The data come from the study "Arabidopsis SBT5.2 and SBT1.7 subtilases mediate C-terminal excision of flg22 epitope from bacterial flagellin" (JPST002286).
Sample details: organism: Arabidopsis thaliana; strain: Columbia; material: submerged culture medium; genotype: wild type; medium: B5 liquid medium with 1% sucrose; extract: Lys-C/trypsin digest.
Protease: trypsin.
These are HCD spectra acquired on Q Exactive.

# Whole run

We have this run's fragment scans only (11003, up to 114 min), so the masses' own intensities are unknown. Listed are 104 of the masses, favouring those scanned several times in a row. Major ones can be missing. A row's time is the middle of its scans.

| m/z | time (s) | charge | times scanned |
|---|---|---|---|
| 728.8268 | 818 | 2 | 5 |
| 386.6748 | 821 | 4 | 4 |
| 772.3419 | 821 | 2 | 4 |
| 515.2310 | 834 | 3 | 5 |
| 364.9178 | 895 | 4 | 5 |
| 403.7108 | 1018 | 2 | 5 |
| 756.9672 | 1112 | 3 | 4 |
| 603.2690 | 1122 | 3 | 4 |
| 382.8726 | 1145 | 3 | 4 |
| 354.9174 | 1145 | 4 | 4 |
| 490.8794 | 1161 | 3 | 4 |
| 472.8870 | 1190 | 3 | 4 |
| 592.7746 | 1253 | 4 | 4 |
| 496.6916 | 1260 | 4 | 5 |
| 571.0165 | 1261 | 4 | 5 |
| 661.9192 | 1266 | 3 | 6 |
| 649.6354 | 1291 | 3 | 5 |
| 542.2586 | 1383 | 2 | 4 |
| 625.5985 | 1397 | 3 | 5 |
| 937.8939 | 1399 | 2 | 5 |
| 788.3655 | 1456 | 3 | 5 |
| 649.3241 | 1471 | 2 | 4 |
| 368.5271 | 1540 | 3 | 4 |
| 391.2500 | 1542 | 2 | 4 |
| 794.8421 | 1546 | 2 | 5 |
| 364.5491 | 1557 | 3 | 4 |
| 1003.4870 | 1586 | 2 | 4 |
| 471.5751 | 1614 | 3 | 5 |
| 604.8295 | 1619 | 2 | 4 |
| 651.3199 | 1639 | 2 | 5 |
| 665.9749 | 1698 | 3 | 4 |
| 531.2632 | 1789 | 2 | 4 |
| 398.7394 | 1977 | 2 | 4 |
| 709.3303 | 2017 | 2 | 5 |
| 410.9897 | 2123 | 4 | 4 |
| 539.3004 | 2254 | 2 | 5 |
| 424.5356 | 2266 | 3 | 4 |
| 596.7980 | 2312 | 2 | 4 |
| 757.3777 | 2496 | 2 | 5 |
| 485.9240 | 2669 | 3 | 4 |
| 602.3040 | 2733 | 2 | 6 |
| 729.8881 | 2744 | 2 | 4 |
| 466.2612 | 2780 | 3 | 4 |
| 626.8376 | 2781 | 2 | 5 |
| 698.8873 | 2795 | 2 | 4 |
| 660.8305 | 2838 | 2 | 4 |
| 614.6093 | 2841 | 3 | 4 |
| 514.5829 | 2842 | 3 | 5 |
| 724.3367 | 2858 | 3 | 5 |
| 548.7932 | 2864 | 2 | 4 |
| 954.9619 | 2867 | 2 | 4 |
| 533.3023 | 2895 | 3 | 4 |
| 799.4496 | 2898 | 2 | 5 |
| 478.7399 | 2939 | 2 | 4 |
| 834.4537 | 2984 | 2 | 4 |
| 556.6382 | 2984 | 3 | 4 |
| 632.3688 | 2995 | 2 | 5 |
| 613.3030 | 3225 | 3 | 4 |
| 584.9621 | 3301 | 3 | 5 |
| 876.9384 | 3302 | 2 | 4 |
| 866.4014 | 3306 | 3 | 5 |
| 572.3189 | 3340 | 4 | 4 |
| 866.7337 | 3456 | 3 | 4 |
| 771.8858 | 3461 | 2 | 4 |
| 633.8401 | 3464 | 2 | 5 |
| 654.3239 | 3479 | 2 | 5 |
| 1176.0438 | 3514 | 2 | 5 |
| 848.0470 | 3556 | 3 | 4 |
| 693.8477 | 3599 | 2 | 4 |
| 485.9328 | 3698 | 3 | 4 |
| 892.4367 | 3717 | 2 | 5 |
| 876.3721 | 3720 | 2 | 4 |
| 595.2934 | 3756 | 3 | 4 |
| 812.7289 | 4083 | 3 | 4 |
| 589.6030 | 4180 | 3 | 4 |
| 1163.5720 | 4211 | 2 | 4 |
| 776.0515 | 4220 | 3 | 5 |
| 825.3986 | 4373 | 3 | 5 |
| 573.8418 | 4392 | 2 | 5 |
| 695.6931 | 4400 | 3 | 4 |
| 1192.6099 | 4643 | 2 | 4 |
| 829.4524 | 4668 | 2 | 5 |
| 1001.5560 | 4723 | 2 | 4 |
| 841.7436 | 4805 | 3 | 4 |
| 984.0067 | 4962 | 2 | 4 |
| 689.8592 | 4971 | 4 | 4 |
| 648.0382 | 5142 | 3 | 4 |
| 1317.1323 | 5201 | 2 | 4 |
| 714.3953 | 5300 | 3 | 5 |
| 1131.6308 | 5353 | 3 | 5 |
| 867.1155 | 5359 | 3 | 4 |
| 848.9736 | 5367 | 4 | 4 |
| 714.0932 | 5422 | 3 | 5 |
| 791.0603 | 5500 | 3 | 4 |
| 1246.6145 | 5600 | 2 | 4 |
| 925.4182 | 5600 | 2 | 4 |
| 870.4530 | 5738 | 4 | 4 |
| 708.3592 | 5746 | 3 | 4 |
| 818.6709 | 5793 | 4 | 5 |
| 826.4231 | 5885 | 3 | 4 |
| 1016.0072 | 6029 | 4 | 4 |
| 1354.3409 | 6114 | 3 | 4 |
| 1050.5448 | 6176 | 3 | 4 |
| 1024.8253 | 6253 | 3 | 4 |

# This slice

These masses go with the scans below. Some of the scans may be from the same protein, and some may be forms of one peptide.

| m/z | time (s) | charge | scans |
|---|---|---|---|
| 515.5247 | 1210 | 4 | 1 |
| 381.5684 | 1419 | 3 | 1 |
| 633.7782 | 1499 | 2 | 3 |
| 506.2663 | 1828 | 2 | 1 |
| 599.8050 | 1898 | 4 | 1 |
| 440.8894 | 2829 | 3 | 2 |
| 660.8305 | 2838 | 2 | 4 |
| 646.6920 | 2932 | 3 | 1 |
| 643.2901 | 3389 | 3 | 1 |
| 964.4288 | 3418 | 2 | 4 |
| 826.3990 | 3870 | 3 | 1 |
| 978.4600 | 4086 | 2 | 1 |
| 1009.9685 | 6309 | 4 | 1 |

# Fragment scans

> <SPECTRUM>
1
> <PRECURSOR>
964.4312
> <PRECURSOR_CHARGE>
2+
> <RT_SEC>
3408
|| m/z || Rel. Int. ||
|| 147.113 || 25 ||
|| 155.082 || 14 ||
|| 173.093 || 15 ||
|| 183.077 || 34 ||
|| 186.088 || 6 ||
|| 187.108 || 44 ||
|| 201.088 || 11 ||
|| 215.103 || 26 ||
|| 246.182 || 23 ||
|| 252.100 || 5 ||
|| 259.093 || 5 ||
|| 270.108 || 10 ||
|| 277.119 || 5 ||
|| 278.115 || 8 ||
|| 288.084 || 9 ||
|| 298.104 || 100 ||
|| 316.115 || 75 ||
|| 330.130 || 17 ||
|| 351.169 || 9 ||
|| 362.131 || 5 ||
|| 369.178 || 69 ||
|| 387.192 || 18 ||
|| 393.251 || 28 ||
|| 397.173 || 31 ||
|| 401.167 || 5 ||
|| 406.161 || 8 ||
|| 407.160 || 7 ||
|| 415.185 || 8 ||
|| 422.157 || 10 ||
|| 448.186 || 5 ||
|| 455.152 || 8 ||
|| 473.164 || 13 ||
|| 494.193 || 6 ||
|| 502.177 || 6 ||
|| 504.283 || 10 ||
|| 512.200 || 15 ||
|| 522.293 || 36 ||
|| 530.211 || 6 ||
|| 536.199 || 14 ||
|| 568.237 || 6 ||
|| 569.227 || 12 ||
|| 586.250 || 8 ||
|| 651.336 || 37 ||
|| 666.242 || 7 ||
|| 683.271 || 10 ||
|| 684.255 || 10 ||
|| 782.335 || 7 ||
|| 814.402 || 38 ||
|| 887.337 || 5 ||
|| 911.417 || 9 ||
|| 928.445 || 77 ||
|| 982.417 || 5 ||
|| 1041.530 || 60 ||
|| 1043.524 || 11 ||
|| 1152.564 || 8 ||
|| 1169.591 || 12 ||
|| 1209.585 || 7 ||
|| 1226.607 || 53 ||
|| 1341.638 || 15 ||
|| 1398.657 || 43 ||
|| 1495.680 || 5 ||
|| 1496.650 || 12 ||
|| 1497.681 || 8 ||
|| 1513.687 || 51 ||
Fragment ions: y1 +K at 147.11, y2 +V at 246.18, y3 +F at 393.25, y4 +E at 522.29, y5 +E at 651.34, y6 +Y at 814.40, y7 +N at 928.45, y8 +I at 1041.53, y9 +Q at 1169.59, y10 +G at 1226.61, y11 +D at 1341.64, y12 +G at 1398.66, y13 +D at 1513.69, b2 +EA at 201.09, b3 +D at 316.12, b4 +V at 415.19, b5 +D at 530.21, b9 at 887.34, y4-H2O at 504.28, y7-NH3 at 911.42, y9-NH3 at 1152.56, y10-NH3 at 1209.59, y13-H2O at 1495.68, y13-NH3 at 1496.65, b2-H2O at 183.08, b3-H2O at 298.10, b4-H2O at 397.17, b5-H2O at 512.20, b6-H2O at 569.23, b7-H2O at 684.26, b10-H2O at 982.42, a2 at 173.09, internal GQ at 186.09, internal DV-CO at 187.11, internal DV at 215.10, internal EE at 259.09, internal EF at 277.12, internal NY at 278.12, internal DGD at 288.08, internal DVD at 330.13, internal ADVD at 401.17, internal EEF at 406.16, internal NYE at 407.16, internal YEE at 422.16, internal NYEE at 536.20
Rank 1: EADVDGDGQINYEEFVK
Chance of being right: 99%
Protein: Calmodulin-1 (CAM1, P0DH95, Arabidopsis thaliana) (or a close relative)

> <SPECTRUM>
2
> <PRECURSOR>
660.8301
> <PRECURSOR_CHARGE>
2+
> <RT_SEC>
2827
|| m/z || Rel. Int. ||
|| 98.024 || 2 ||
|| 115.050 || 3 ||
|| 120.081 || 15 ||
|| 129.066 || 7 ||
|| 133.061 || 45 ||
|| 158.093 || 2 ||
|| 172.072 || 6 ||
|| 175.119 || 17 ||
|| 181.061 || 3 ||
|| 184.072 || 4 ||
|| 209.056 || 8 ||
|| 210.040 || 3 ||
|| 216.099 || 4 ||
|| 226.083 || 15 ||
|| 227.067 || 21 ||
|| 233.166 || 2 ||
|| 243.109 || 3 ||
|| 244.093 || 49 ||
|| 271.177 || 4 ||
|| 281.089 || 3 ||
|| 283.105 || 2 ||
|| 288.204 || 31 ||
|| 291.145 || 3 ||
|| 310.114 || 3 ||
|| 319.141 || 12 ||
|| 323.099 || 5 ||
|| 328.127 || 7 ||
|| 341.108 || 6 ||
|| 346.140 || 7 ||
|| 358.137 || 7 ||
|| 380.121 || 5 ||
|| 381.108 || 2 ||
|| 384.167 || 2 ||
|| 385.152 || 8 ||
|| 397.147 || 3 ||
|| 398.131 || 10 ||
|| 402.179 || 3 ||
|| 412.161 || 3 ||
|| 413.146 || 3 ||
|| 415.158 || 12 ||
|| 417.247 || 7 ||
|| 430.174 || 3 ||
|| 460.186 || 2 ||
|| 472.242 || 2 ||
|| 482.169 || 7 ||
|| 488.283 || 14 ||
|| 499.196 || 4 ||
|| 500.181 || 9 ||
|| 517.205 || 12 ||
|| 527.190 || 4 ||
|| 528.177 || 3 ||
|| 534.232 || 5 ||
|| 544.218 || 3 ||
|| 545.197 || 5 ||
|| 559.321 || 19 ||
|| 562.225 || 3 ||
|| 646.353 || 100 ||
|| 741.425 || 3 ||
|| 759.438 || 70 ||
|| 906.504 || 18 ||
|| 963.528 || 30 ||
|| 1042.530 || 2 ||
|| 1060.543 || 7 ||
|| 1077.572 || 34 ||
Fragment ions: y1 +R at 175.12, y2 +L at 288.20, y3 +E at 417.25, y4 +A at 488.28, y5 +A at 559.32, y6 +S at 646.35, y7 +I at 759.44, y8 +F at 906.50, y9 +G at 963.53, y10 +N at 1077.57, b2 +DQ at 244.09, b3 +N at 358.14, b4 +G at 415.16, b5 +F at 562.23, y1-NH3 at 158.09, y2-NH3 at 271.18, y7-H2O at 741.43, y10-NH3 at 1060.54, b2-H2O at 226.08, b2-NH3 at 227.07, b3-NH3 at 341.11, b4-H2O at 397.15, b4-NH3 at 398.13, b5-H2O at 544.22, b5-NH3 at 545.20, a2 at 216.10, a5 at 534.23, internal NG at 172.07, internal QN at 243.11, internal NGF at 319.14, Imm-F at 120.08
Rank 1: DQNGFISAAELR
Chance of being right: 99%
Protein: Calmodulin-1 (CAM1, P0DH95, Arabidopsis thaliana) (or a close relative)

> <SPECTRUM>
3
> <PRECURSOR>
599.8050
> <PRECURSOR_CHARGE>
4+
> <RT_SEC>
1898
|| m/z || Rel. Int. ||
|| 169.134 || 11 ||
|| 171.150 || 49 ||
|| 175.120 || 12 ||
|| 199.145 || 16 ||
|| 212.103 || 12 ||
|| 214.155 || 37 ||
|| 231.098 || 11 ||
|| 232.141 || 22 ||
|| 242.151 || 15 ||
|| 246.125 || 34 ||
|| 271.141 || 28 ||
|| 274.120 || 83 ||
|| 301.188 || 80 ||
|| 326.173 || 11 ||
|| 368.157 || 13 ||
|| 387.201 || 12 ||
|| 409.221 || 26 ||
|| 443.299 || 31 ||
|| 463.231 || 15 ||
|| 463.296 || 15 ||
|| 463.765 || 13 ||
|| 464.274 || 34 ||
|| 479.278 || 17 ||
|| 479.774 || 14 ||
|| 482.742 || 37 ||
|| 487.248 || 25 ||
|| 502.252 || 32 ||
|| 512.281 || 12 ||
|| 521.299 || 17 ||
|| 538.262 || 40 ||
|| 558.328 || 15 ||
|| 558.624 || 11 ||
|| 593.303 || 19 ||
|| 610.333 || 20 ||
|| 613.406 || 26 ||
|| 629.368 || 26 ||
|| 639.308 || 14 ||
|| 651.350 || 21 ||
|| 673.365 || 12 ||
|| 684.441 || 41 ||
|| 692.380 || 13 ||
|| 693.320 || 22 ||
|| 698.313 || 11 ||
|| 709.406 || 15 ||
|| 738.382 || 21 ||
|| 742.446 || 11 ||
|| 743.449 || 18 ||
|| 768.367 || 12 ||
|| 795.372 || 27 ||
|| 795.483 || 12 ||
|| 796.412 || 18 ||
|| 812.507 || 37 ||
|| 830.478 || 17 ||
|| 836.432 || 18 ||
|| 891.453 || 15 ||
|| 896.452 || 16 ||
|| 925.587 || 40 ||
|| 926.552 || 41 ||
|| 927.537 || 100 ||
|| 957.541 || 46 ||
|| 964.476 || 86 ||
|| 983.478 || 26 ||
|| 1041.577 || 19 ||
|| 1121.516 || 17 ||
Fragment ions: y4 at 502.25, y5 +H at 639.31, y8 +PVE at 964.48, y8 2+ at 482.74, b2 +VV at 199.15, b8 at 891.45, a2 at 171.15
Rank 1: VVTEHPVEPTTELPVEHPEEK
Chance of being right: 90%
Protein: Dehydrin COR47 (COR47, P31168, Arabidopsis thaliana)

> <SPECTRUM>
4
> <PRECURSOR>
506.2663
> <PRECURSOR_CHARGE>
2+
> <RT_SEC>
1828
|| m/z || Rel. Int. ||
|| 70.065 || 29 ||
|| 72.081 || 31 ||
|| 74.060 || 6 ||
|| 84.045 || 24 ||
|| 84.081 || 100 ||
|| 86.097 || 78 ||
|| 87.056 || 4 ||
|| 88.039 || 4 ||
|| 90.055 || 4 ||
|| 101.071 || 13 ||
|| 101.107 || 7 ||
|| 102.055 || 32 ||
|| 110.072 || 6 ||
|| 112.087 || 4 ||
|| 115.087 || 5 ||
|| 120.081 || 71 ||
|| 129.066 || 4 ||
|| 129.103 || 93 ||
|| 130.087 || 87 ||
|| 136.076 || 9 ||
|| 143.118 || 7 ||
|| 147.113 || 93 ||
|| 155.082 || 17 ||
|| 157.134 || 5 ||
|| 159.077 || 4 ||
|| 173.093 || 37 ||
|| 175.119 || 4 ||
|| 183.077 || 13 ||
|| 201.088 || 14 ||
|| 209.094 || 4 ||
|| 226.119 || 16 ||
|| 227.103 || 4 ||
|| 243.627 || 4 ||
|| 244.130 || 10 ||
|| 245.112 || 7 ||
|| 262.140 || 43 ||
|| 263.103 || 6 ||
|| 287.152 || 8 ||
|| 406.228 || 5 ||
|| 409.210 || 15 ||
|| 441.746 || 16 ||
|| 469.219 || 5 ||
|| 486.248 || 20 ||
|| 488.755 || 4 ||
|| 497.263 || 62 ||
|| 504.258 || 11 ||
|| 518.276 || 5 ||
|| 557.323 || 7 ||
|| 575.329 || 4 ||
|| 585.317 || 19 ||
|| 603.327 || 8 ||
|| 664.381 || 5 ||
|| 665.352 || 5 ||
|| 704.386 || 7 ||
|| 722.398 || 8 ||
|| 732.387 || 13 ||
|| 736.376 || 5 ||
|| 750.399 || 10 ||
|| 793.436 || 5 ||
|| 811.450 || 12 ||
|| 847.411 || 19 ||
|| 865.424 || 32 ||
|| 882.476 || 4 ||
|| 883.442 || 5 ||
Fragment ions: y1 +K at 147.11, y2 +D at 262.14, y3 +F at 409.21, y5 +RV at 664.38, y6 +F at 811.45, y6 2+ at 406.23, y7 2+ +A at 441.75, b2 +EA at 201.09, b4 +FR at 504.26, b5 +V at 603.33, b6 +F at 750.40, b7 +D at 865.42, y1-H2O at 129.10, y1-NH3 at 130.09, y2-H2O at 244.13, y2-NH3 at 245.11, y6-H2O at 793.44, b2-H2O at 183.08, b4-H2O at 486.25, b4-H2O 2+ at 243.63, b5-H2O at 585.32, b6-H2O at 732.39, b7-H2O at 847.41, a1 at 102.06, a2 at 173.09, a5 at 575.33, a6 at 722.40, parent-H2O 2+ at 497.26, internal FD at 263.10, internal RVFD at 518.28, Imm-V at 72.08, Imm-E-H2O at 84.05, Imm-K-NH3 at 84.08, Imm-D at 88.04, Imm-K at 101.11, Imm-R-NH3 at 112.09, Imm-F at 120.08
Rank 1: EAFRVFDK
Chance of being right: 99%
Protein: Calmodulin-1 (CAM1, P0DH95, Arabidopsis thaliana) (or a close relative)

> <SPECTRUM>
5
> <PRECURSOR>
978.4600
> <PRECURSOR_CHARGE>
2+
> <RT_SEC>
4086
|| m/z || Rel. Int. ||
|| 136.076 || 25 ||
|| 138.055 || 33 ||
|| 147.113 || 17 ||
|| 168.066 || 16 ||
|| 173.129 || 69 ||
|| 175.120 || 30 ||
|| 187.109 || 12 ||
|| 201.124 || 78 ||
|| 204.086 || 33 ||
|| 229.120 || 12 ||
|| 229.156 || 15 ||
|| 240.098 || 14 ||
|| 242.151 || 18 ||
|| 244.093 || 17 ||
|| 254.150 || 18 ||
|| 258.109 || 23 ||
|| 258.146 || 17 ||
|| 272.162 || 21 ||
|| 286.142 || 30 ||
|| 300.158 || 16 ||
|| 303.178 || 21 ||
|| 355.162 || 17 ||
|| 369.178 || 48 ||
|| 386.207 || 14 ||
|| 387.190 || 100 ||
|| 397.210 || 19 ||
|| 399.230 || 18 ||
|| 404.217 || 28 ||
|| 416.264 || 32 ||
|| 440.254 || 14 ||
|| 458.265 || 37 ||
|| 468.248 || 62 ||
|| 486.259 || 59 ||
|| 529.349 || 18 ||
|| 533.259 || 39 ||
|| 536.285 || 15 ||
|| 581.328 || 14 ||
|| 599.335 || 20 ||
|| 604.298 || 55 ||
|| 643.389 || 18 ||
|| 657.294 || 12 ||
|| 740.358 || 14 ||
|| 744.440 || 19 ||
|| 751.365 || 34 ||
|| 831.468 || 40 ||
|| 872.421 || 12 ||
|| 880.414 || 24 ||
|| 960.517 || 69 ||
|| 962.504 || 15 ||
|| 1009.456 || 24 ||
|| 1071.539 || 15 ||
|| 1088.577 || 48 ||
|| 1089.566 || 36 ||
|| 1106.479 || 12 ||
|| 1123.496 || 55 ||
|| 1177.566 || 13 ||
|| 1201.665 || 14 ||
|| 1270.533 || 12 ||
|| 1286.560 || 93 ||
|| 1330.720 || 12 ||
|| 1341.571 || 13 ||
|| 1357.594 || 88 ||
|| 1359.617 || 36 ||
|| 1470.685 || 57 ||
Fragment ions: y1 +K at 147.11, y3 +QE at 404.22, y4 +E at 533.26, y5 +A at 604.30, y6 +F at 751.37, y7 +E at 880.41, y8 +E at 1009.46, y9 +N at 1123.50, y10 +Y at 1286.56, y11 +A at 1357.59, y12 +I at 1470.69, b2 +SL at 201.12, b3 +A at 272.16, b4 +D at 387.19, b5 +V at 486.26, y2-H2O at 258.15, y3-H2O at 386.21, y9-NH3 at 1106.48, b3-H2O at 254.15, b4-H2O at 369.18, b5-H2O at 468.25, b6-H2O at 581.33, a2 at 173.13, a5 at 458.27, internal EQ-H2O at 240.10, internal NE at 244.09, internal EQ at 258.11, internal ADV at 286.14, internal LAD at 300.16, Imm-Y at 136.08
Rank 1: SLADVIAYNEEFAEQEK
Chance of being right: 90%
Protein: Probable amidase At4g34880 (At4g34880, A0A1P8B760, Arabidopsis thaliana)

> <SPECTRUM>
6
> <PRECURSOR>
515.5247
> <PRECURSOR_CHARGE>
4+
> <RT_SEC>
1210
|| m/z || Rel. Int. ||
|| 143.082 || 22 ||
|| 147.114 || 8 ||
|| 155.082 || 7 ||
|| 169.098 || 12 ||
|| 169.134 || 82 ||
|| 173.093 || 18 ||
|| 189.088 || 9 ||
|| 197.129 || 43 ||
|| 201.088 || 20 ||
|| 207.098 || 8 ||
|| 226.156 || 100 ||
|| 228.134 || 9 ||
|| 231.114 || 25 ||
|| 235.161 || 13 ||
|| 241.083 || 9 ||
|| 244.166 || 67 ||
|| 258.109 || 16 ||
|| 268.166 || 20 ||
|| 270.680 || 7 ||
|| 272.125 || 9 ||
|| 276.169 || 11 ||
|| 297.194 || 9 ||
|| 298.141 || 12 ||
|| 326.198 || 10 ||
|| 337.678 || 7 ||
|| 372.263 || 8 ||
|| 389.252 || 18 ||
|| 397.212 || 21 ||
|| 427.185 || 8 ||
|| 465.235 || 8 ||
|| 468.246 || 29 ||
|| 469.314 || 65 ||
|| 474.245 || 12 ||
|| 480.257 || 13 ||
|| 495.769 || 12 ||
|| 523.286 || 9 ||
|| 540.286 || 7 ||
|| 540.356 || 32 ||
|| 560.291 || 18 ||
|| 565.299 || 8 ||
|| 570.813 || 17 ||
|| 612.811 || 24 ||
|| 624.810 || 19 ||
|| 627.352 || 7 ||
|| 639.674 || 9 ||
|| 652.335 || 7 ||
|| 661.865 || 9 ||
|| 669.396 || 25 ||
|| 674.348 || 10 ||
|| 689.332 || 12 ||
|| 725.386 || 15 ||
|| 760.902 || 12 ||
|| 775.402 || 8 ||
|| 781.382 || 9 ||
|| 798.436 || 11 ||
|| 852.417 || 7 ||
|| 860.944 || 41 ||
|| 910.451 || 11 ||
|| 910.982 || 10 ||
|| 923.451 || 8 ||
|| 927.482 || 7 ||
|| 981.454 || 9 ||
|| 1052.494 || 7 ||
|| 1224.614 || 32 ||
Fragment ions: y1 +K at 147.11, y2 +P at 244.17, y3 +K at 372.26, y4 +P at 469.31, y4 2+ at 235.16, y5 +A at 540.36, y5 2+ at 270.68, y6 +E at 669.40, y7 +E at 798.44, y8 +E at 927.48, y11 +PAE at 1224.61, y11 2+ at 612.81, y13 2+ +PK at 725.39, y14 2+ +A at 760.90, y16 2+ +AE at 860.94, y18 3+ +PV at 639.67, b2 +AA at 143.08, y2-H2O at 226.16, y6-H2O 2+ at 326.20, y8-NH3 at 910.45, internal APV at 268.17, internal AEA at 272.13, internal APK at 297.19, internal EAP at 298.14, internal PVAE at 397.21, internal PAEE at 427.19, internal PVAEA at 468.25, internal PKPAE at 523.29, internal PVAEAP at 565.30, internal PKPAEE at 652.34
Rank 1: AAPVAEAPKPAEEEEAPKPK
Chance of being right: 99%
Protein: Probable elongation factor 1-gamma 2 (At1g57720, Q9FVT2, Arabidopsis thaliana)

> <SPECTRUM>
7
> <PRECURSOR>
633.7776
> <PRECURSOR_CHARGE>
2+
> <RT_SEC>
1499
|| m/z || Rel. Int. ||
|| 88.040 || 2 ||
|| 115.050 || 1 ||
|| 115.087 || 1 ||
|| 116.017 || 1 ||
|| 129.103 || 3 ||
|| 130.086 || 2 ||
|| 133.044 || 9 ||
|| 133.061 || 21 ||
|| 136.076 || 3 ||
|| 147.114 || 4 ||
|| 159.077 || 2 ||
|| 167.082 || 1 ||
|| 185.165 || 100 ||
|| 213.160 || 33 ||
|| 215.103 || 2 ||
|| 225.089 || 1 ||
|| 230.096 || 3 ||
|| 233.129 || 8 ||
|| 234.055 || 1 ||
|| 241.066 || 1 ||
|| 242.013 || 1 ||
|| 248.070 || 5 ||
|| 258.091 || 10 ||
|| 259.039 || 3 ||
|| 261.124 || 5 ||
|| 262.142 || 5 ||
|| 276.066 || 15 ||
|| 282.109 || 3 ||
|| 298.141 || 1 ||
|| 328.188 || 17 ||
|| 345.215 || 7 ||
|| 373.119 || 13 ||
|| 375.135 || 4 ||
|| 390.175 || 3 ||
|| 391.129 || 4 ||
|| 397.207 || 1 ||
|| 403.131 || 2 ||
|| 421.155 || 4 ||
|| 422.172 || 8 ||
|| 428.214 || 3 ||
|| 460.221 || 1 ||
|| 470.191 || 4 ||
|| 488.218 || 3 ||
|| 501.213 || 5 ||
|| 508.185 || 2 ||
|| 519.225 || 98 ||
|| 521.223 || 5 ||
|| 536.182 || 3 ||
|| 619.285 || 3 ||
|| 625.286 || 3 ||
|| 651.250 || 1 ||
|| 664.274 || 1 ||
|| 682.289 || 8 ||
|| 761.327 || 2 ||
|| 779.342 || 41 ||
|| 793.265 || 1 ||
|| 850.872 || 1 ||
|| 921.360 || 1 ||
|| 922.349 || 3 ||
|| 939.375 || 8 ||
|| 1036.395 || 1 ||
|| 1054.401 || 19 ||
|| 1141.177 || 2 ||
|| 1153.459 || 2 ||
Fragment ions: y1 +K at 147.11, y2 +D at 262.14, y3 +C[Carbamidomethyl] at 422.17, y4 +P at 519.23, y5 +Y at 682.29, y6 +P at 779.34, y6 2+ at 390.18, y7 +C[Carbamidomethyl] at 939.38, y7 2+ at 470.19, y8 +D at 1054.40, y9 +V at 1153.46, b2 +LV at 213.16, b3 +D at 328.19, b4 +C[Carbamidomethyl] at 488.22, y1-H2O at 129.10, y1-NH3 at 130.09, y4-H2O at 501.21, y5-H2O at 664.27, y6-H2O at 761.33, y7-H2O at 921.36, y7-NH3 at 922.35, y8-H2O at 1036.40, a2 at 185.17, a4 at 460.22, internal VD at 215.10, internal C[Carbamidomethyl]P-CO at 230.10, internal PY-CO at 233.13, internal DC[Carbamidomethyl]-CO at 248.07, internal C[Carbamidomethyl]P at 258.09, internal PY at 261.12, internal DC[Carbamidomethyl] at 276.07, internal DC[Carbamidomethyl]P at 373.12, internal VDC[Carbamidomethyl] at 375.14, internal C[Carbamidomethyl]PY at 421.16, internal DC[Carbamidomethyl]PY at 536.18, Imm-D at 88.04, Imm-C(cam) at 133.04, Imm-Y at 136.08
Rank 1: LVDC[Carbamidomethyl]PYPC[Carbamidomethyl]DK
Chance of being right: 99%
Protein: Pectin acetylesterase 12 (PAE12, Q9SFF6, Arabidopsis thaliana)

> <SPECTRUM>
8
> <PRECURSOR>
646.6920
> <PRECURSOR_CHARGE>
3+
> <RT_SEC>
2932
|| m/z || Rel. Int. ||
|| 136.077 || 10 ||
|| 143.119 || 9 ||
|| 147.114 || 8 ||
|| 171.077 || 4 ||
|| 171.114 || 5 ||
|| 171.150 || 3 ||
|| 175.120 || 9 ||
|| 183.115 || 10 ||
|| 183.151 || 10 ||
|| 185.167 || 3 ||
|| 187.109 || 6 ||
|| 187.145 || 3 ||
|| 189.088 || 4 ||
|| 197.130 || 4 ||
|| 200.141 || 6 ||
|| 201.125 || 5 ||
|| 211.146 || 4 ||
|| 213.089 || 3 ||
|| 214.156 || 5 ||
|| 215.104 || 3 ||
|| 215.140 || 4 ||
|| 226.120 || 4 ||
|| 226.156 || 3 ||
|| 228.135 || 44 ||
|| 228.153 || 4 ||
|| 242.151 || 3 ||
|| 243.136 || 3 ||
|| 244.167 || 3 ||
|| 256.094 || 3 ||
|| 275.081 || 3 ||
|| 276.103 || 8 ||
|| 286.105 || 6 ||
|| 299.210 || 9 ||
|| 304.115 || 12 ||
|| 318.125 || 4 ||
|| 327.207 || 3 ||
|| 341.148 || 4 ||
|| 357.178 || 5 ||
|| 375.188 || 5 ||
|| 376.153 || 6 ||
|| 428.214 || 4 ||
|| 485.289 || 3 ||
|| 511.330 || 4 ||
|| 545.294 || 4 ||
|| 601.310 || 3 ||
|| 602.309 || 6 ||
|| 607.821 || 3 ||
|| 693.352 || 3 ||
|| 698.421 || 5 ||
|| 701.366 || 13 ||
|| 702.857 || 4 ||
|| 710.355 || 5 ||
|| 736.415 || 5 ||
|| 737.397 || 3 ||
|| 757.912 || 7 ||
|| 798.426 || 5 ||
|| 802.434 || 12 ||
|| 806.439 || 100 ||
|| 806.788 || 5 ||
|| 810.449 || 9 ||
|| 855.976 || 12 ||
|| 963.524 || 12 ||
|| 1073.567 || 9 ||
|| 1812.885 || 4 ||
Fragment ions: y1 +R at 175.12, y4 +PIC[Carbamidomethyl] at 545.29, y5 +G at 602.31, y7 +SI at 802.43, y10 2+ +RQD at 601.31, y12 2+ +SL at 701.37, y13 2+ +I at 757.91, y14 2+ +P at 806.44, y15 2+ +V at 855.98, b3 +AGV at 228.14, b4 +V at 327.21, y2-NH3 at 318.13, b15-NH3 2+ at 737.40, a3 at 200.14, a4 at 299.21, internal IG-CO at 143.12, internal IG at 171.11, internal IS-H2O at 183.12, internal PI-CO at 183.15, internal VP at 197.13, internal IS at 201.13, internal PI at 211.15, internal SLRQ at 485.29
Rank 1: AGVVPISLRQDSIGPIC[Carbamidomethyl]R
Chance of being right: 99%
Protein: Probable amidase At4g34880 (At4g34880, A0A1P8B760, Arabidopsis thaliana)

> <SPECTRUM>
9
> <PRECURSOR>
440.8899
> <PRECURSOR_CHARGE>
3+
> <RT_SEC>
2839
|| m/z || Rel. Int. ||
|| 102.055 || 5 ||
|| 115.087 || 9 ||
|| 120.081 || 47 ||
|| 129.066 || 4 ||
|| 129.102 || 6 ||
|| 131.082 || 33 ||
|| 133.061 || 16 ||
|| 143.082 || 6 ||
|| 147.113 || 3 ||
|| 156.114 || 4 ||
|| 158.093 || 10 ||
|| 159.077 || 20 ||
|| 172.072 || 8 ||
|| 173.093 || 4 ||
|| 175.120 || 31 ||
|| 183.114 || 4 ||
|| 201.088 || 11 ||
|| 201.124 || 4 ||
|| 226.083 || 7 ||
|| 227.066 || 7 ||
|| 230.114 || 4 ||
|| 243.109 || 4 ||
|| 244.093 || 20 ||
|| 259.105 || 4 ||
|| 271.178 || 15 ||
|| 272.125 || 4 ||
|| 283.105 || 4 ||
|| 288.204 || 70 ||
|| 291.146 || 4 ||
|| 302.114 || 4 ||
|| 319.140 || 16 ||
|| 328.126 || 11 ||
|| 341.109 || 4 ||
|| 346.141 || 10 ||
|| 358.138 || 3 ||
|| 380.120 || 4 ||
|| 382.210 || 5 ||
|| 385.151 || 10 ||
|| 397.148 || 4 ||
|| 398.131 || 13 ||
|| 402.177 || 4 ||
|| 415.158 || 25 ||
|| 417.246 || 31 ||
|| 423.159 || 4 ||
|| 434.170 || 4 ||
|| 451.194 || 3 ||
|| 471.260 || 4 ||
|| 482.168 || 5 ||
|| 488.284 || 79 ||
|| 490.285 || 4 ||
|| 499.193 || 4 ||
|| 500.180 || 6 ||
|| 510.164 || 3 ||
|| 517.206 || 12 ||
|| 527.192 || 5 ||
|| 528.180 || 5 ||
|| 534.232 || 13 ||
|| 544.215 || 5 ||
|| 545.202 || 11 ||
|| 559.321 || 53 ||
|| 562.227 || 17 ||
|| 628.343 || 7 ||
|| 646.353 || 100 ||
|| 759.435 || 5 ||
Same neutral mass as scan 2, at another charge and at about the same time. Recurring here: that scan's b5, y1, y2, y3, y4, y5, y6 and y7.
Fragment ions: y1 +R at 175.12, y2 +L at 288.20, y3 +E at 417.25, y4 +A at 488.28, y5 +A at 559.32, y6 +S at 646.35, y7 +I at 759.44, b2 +DQ at 244.09, b3 +N at 358.14, b4 +G at 415.16, b5 +F at 562.23, y1-NH3 at 158.09, y2-NH3 at 271.18, y4-NH3 at 471.26, y6-H2O at 628.34, b2-H2O at 226.08, b2-NH3 at 227.07, b3-NH3 at 341.11, b4-H2O at 397.15, b4-NH3 at 398.13, b5-H2O at 544.22, b5-NH3 at 545.20, a5 at 534.23, internal AA-CO at 115.09, internal SA-CO at 131.08, internal AA at 143.08, internal SA at 159.08, internal NG at 172.07, internal AE-CO at 173.09, internal IS-H2O at 183.11, internal AE at 201.09, internal IS at 201.12, internal SAA at 230.11, internal QN at 243.11, internal AAE at 272.13, internal NGF at 319.14, Imm-E at 102.06, Imm-F at 120.08
Rank 1: DQNGFISAAELR
Chance of being right: 99%
Protein: Calmodulin-1 (CAM1, P0DH95, Arabidopsis thaliana) (or a close relative)

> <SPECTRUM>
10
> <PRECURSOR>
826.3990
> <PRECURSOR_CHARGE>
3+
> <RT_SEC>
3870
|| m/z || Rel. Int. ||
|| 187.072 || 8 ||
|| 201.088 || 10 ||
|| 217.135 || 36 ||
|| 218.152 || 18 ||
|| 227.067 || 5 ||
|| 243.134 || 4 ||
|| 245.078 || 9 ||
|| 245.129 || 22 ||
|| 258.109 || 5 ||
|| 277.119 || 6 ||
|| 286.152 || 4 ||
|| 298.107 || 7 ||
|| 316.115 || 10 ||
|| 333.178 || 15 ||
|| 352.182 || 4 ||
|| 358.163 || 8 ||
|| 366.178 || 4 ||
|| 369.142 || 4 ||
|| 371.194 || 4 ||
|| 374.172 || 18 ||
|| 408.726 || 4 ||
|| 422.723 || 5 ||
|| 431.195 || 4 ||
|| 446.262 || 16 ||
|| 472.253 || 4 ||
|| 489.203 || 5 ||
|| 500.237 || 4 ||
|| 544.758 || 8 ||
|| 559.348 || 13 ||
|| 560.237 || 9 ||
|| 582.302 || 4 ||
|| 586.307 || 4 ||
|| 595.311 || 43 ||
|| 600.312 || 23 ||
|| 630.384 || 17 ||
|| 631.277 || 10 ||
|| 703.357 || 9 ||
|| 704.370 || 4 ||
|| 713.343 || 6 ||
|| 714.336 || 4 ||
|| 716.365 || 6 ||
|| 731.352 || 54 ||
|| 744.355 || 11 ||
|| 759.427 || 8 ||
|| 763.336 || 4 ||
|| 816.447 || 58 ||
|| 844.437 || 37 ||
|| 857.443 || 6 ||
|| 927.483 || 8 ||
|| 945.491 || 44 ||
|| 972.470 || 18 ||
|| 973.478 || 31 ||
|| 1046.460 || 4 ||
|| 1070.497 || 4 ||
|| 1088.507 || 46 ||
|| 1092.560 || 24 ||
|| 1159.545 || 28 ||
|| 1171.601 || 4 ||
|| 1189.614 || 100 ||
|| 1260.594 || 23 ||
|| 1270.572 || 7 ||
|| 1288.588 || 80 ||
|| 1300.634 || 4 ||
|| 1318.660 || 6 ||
Fragment ions: y2 +AK at 218.15, y3 +D at 333.18, y4 +L at 446.26, y5 +L at 559.35, y6 +A at 630.38, y7 +E at 759.43, y8 +G at 816.45, y8 2+ at 408.73, y9 +E at 945.49, y10 +F at 1092.56, y11 +P at 1189.61, y11 2+ at 595.31, y12 +E at 1318.66, b2 +ER at 286.15, b4 +VS at 472.25, b5 +Q at 600.31, b6 +M at 731.35, b6 2+ at 366.18, b7 +I at 844.44, b7 2+ at 422.72, b8 +E at 973.48, b9 +D at 1088.51, b9 2+ at 544.76, b10 +A at 1159.55, b11 +E at 1288.59, y9-H2O at 927.48, y11-H2O at 1171.60, y11-H2O 2+ at 586.31, y12-H2O at 1300.63, y14-NH3 2+ at 744.36, b5-H2O at 582.30, b6-H2O at 713.34, b9-H2O at 1070.50, b11-H2O at 1270.57, a6 at 703.36, a11 at 1260.59, internal DA at 187.07, internal AE at 201.09, internal PF-CO at 217.14, internal ED-H2O at 227.07, internal IE at 243.13, internal ED at 245.08, internal PF at 245.13, internal GEA at 258.11, internal FE at 277.12, internal EDA-H2O at 298.11, internal EDA at 316.12, internal IED at 358.16, internal GEAL at 371.19, internal EPF at 374.17, internal PFEG at 431.20, internal MIED at 489.20, internal PFEGE at 560.24, internal PFEGEA at 631.28
Rank 1: ERVSQMIEDAEPFEGEALLDAK
Chance of being right: 99%
Protein: Probable elongation factor 1-gamma 2 (At1g57720, Q9FVT2, Arabidopsis thaliana) (or a close relative)

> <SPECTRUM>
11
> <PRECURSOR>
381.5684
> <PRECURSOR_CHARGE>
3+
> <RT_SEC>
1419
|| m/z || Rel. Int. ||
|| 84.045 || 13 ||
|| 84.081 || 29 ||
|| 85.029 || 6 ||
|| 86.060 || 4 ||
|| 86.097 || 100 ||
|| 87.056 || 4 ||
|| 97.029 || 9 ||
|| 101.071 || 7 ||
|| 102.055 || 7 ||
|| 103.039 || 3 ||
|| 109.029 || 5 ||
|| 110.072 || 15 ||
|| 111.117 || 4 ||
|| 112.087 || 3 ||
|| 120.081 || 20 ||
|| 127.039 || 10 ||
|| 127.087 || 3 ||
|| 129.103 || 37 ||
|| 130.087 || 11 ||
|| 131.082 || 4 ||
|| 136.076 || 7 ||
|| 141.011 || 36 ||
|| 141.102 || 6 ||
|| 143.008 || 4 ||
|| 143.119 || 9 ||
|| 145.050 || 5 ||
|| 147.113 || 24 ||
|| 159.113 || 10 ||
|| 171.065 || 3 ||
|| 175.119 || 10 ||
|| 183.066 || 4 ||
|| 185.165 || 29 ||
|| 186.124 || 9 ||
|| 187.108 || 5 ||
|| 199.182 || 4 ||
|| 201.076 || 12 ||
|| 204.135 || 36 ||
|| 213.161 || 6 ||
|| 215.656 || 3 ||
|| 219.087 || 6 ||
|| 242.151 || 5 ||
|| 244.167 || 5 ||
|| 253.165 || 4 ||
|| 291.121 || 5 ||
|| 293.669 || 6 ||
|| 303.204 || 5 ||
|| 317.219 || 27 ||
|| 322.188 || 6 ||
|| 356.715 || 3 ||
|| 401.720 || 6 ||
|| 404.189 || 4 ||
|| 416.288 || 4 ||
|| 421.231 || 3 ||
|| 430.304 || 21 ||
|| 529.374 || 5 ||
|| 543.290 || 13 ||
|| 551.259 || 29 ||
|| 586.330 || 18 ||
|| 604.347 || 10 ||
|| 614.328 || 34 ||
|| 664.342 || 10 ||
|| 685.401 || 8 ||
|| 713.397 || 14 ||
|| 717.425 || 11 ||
Fragment ions: y1 +K at 147.11, y2 +G at 204.14, y3 +L at 317.22, y3 2+ at 159.11, y4 +I at 430.30, y4 2+ at 215.66, y5 +V at 529.37, b5 at 543.29, b6 +A at 614.33, b7 +V at 713.40, y1-H2O at 129.10, y1-NH3 at 130.09, y2-H2O at 186.12, y2-NH3 at 187.11, b2-NH3 at 253.17, b2-NH3 2+ at 127.09, a6 at 586.33, a7 at 685.40, Imm-E-H2O at 84.05, Imm-K-NH3 at 84.08, Imm-L/I at 86.10, Imm-E at 102.06, Imm-R-NH3 at 112.09
Rank 1: LRESGAVILGK
Chance of being right: 99%
Protein: Probable amidase At4g34880 (At4g34880, A0A1P8B760, Arabidopsis thaliana)

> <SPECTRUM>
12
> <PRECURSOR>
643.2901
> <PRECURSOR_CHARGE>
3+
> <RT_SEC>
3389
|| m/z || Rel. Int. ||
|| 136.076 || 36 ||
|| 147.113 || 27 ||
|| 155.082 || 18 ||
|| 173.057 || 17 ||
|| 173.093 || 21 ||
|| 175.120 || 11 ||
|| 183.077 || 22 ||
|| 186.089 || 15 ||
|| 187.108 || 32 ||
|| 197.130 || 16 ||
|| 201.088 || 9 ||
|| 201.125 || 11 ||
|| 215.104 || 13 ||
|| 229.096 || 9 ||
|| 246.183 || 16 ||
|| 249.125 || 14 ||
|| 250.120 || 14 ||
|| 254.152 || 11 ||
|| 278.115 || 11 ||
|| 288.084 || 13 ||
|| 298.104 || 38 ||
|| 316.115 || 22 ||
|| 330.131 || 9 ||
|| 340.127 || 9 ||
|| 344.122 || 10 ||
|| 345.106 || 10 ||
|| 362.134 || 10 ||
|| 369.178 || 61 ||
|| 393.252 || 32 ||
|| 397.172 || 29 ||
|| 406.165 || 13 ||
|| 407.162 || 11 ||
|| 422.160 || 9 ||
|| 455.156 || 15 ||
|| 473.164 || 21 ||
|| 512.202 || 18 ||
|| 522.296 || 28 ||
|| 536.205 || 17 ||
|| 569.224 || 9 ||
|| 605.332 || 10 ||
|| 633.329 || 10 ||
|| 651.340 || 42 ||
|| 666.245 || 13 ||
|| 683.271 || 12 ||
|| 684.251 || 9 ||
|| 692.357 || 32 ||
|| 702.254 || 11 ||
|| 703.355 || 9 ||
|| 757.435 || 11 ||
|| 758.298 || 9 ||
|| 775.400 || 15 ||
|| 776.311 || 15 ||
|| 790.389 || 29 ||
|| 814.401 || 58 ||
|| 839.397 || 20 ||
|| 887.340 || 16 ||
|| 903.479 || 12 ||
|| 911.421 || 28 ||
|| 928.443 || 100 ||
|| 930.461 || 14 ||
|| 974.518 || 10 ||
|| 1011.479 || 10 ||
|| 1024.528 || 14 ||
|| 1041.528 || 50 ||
The same neutral mass as scan 1, at another charge and at about the same time. Recurring here: scan 1's y1, y2, y3, y4, y5, y6, y7 and y8.
Fragment ions: y1 +K at 147.11, y2 +V at 246.18, y3 +F at 393.25, y3 2+ at 197.13, y4 +E at 522.30, y5 +E at 651.34, y6 +Y at 814.40, y7 +N at 928.44, y8 +I at 1041.53, b2 +EA at 201.09, b3 +D at 316.12, b7 at 702.25, b9 +GQ at 887.34, y5-H2O at 633.33, y7-NH3 at 911.42, b2-H2O at 183.08, b3-H2O at 298.10, b4-H2O at 397.17, b5-H2O at 512.20, b6-H2O at 569.22, b7-H2O at 684.25, a2 at 173.09, internal DG at 173.06, internal GQ at 186.09, internal DV-CO at 187.11, internal DV at 215.10, internal NY-CO at 250.12, internal NY at 278.12, internal DGD at 288.08, internal DVD at 330.13, internal DGDG at 345.11, internal EEF at 406.17, internal YEE at 422.16, internal NYEE at 536.21, Imm-Y at 136.08
Rank 1: EADVDGDGQINYEEFVK
Chance of being right: 99%
Protein: Calmodulin-1 (CAM1, P0DH95, Arabidopsis thaliana) (or a close relative)

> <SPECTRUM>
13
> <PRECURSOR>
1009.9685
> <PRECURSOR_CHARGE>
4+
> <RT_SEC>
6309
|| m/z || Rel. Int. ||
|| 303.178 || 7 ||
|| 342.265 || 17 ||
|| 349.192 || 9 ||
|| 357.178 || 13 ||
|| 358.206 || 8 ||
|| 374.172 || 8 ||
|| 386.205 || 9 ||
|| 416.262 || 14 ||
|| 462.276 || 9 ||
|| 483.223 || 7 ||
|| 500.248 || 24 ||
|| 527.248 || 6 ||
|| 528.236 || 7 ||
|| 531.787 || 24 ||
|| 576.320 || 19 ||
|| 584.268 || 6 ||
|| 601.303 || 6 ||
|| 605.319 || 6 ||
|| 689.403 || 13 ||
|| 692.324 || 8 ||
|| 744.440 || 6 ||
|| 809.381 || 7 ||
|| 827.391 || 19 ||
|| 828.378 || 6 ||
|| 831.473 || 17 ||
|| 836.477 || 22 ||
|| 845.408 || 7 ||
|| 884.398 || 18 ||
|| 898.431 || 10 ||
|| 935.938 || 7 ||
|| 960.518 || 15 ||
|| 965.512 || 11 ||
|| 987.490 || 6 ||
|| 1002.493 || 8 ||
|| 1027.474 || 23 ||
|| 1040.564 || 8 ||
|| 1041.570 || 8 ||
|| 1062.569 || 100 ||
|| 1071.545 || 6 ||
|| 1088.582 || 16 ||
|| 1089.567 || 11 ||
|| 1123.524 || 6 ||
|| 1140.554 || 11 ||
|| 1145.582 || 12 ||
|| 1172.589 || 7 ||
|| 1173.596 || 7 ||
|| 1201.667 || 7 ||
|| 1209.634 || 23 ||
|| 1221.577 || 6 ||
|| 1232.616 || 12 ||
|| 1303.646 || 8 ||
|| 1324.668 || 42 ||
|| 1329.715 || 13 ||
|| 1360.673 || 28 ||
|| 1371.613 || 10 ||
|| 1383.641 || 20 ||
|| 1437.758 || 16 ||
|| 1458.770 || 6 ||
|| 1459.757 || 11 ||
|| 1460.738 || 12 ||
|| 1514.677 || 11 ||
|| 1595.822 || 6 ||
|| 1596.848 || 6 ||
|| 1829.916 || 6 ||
Fragment ions: y3 +MAK at 349.19, y4 +L at 462.28, y5 +N at 576.32, y6 +L at 689.40, y7 +F at 836.48, y8 +E at 965.51, y9 +P at 1062.57, y9 2+ at 531.79, y10 +F at 1209.63, y10 2+ at 605.32, y11 +D at 1324.67, y12 +I at 1437.76, y14 +GT at 1595.82, b4 at 386.21, b5 +N at 500.25, b8 +PTE at 827.39, b9 +A at 898.43, b10 +E at 1027.47, b11 +L at 1140.55, b13 +QD at 1383.64, b14 +M at 1514.68, b5-NH3 at 483.22, b8-H2O at 809.38, b11-NH3 at 1123.52, internal LQD at 357.18, internal FPE at 374.17, internal PTEAE at 528.24, internal PEFLN at 601.30
Rank 1: SLGQNPTEAELQDMINEVDADGNGTIDFPEFLNLMAK
Chance of being right: 90%
Protein: Calmodulin-1 (CAM1, P0DH95, Arabidopsis thaliana)

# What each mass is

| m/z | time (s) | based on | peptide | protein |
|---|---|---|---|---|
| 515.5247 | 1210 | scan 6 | AAPVAEAPKPAEEEEAPKPK | At1g57720 |
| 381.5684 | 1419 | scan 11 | LRESGAVILGK | At4g34880 |
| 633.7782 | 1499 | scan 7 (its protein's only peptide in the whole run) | LVDC[Carbamidomethyl]PYPC[Carbamidomethyl]DK | PAE12 (rests on one peptide) |
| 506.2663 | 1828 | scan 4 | EAFRVFDK | CAM1 (or a close relative) |
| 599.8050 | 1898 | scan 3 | VVTEHPVEPTTELPVEHPEEK | COR47 |
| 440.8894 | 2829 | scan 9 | DQNGFISAAELR | CAM1 (or a close relative) |
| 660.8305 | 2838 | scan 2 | DQNGFISAAELR | CAM1 (or a close relative) |
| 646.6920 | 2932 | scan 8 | AGVVPISLRQDSIGPIC[Carbamidomethyl]R | At4g34880 |
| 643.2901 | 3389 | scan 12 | EADVDGDGQINYEEFVK | CAM1 (or a close relative) |
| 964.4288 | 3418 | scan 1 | EADVDGDGQINYEEFVK | CAM1 (or a close relative) |
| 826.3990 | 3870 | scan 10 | ERVSQMIEDAEPFEGEALLDAK | At1g57720 (or a close relative) |
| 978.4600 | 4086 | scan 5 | SLADVIAYNEEFAEQEK | At4g34880 |
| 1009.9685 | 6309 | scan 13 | SLGQNPTEAELQDMINEVDADGNGTIDFPEFLNLMAK | CAM1 |

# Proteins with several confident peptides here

- Scans 1, 2, 4, 9, 12 and 13: 4 peptides of Calmodulin-1 (CAM1, P0DH95, Arabidopsis thaliana). These scans cover residues 39-75, 88-107 and 128-144 of its 149 residues. 3 of the peptides could also come from a close relative.
- Scans 5, 8 and 11: 3 peptides of Probable amidase At4g34880 (At4g34880, A0A1P8B760, Arabidopsis thaliana). These scans cover residues 150-160, 245-262 and 380-396 of its 512 residues.
- Scans 6 and 10: 2 peptides of Probable elongation factor 1-gamma 2 (At1g57720, Q9FVT2, Arabidopsis thaliana). These scans cover residues 233-252 and 389-410 of its 413 residues. 1 of the peptides could also come from a close relative.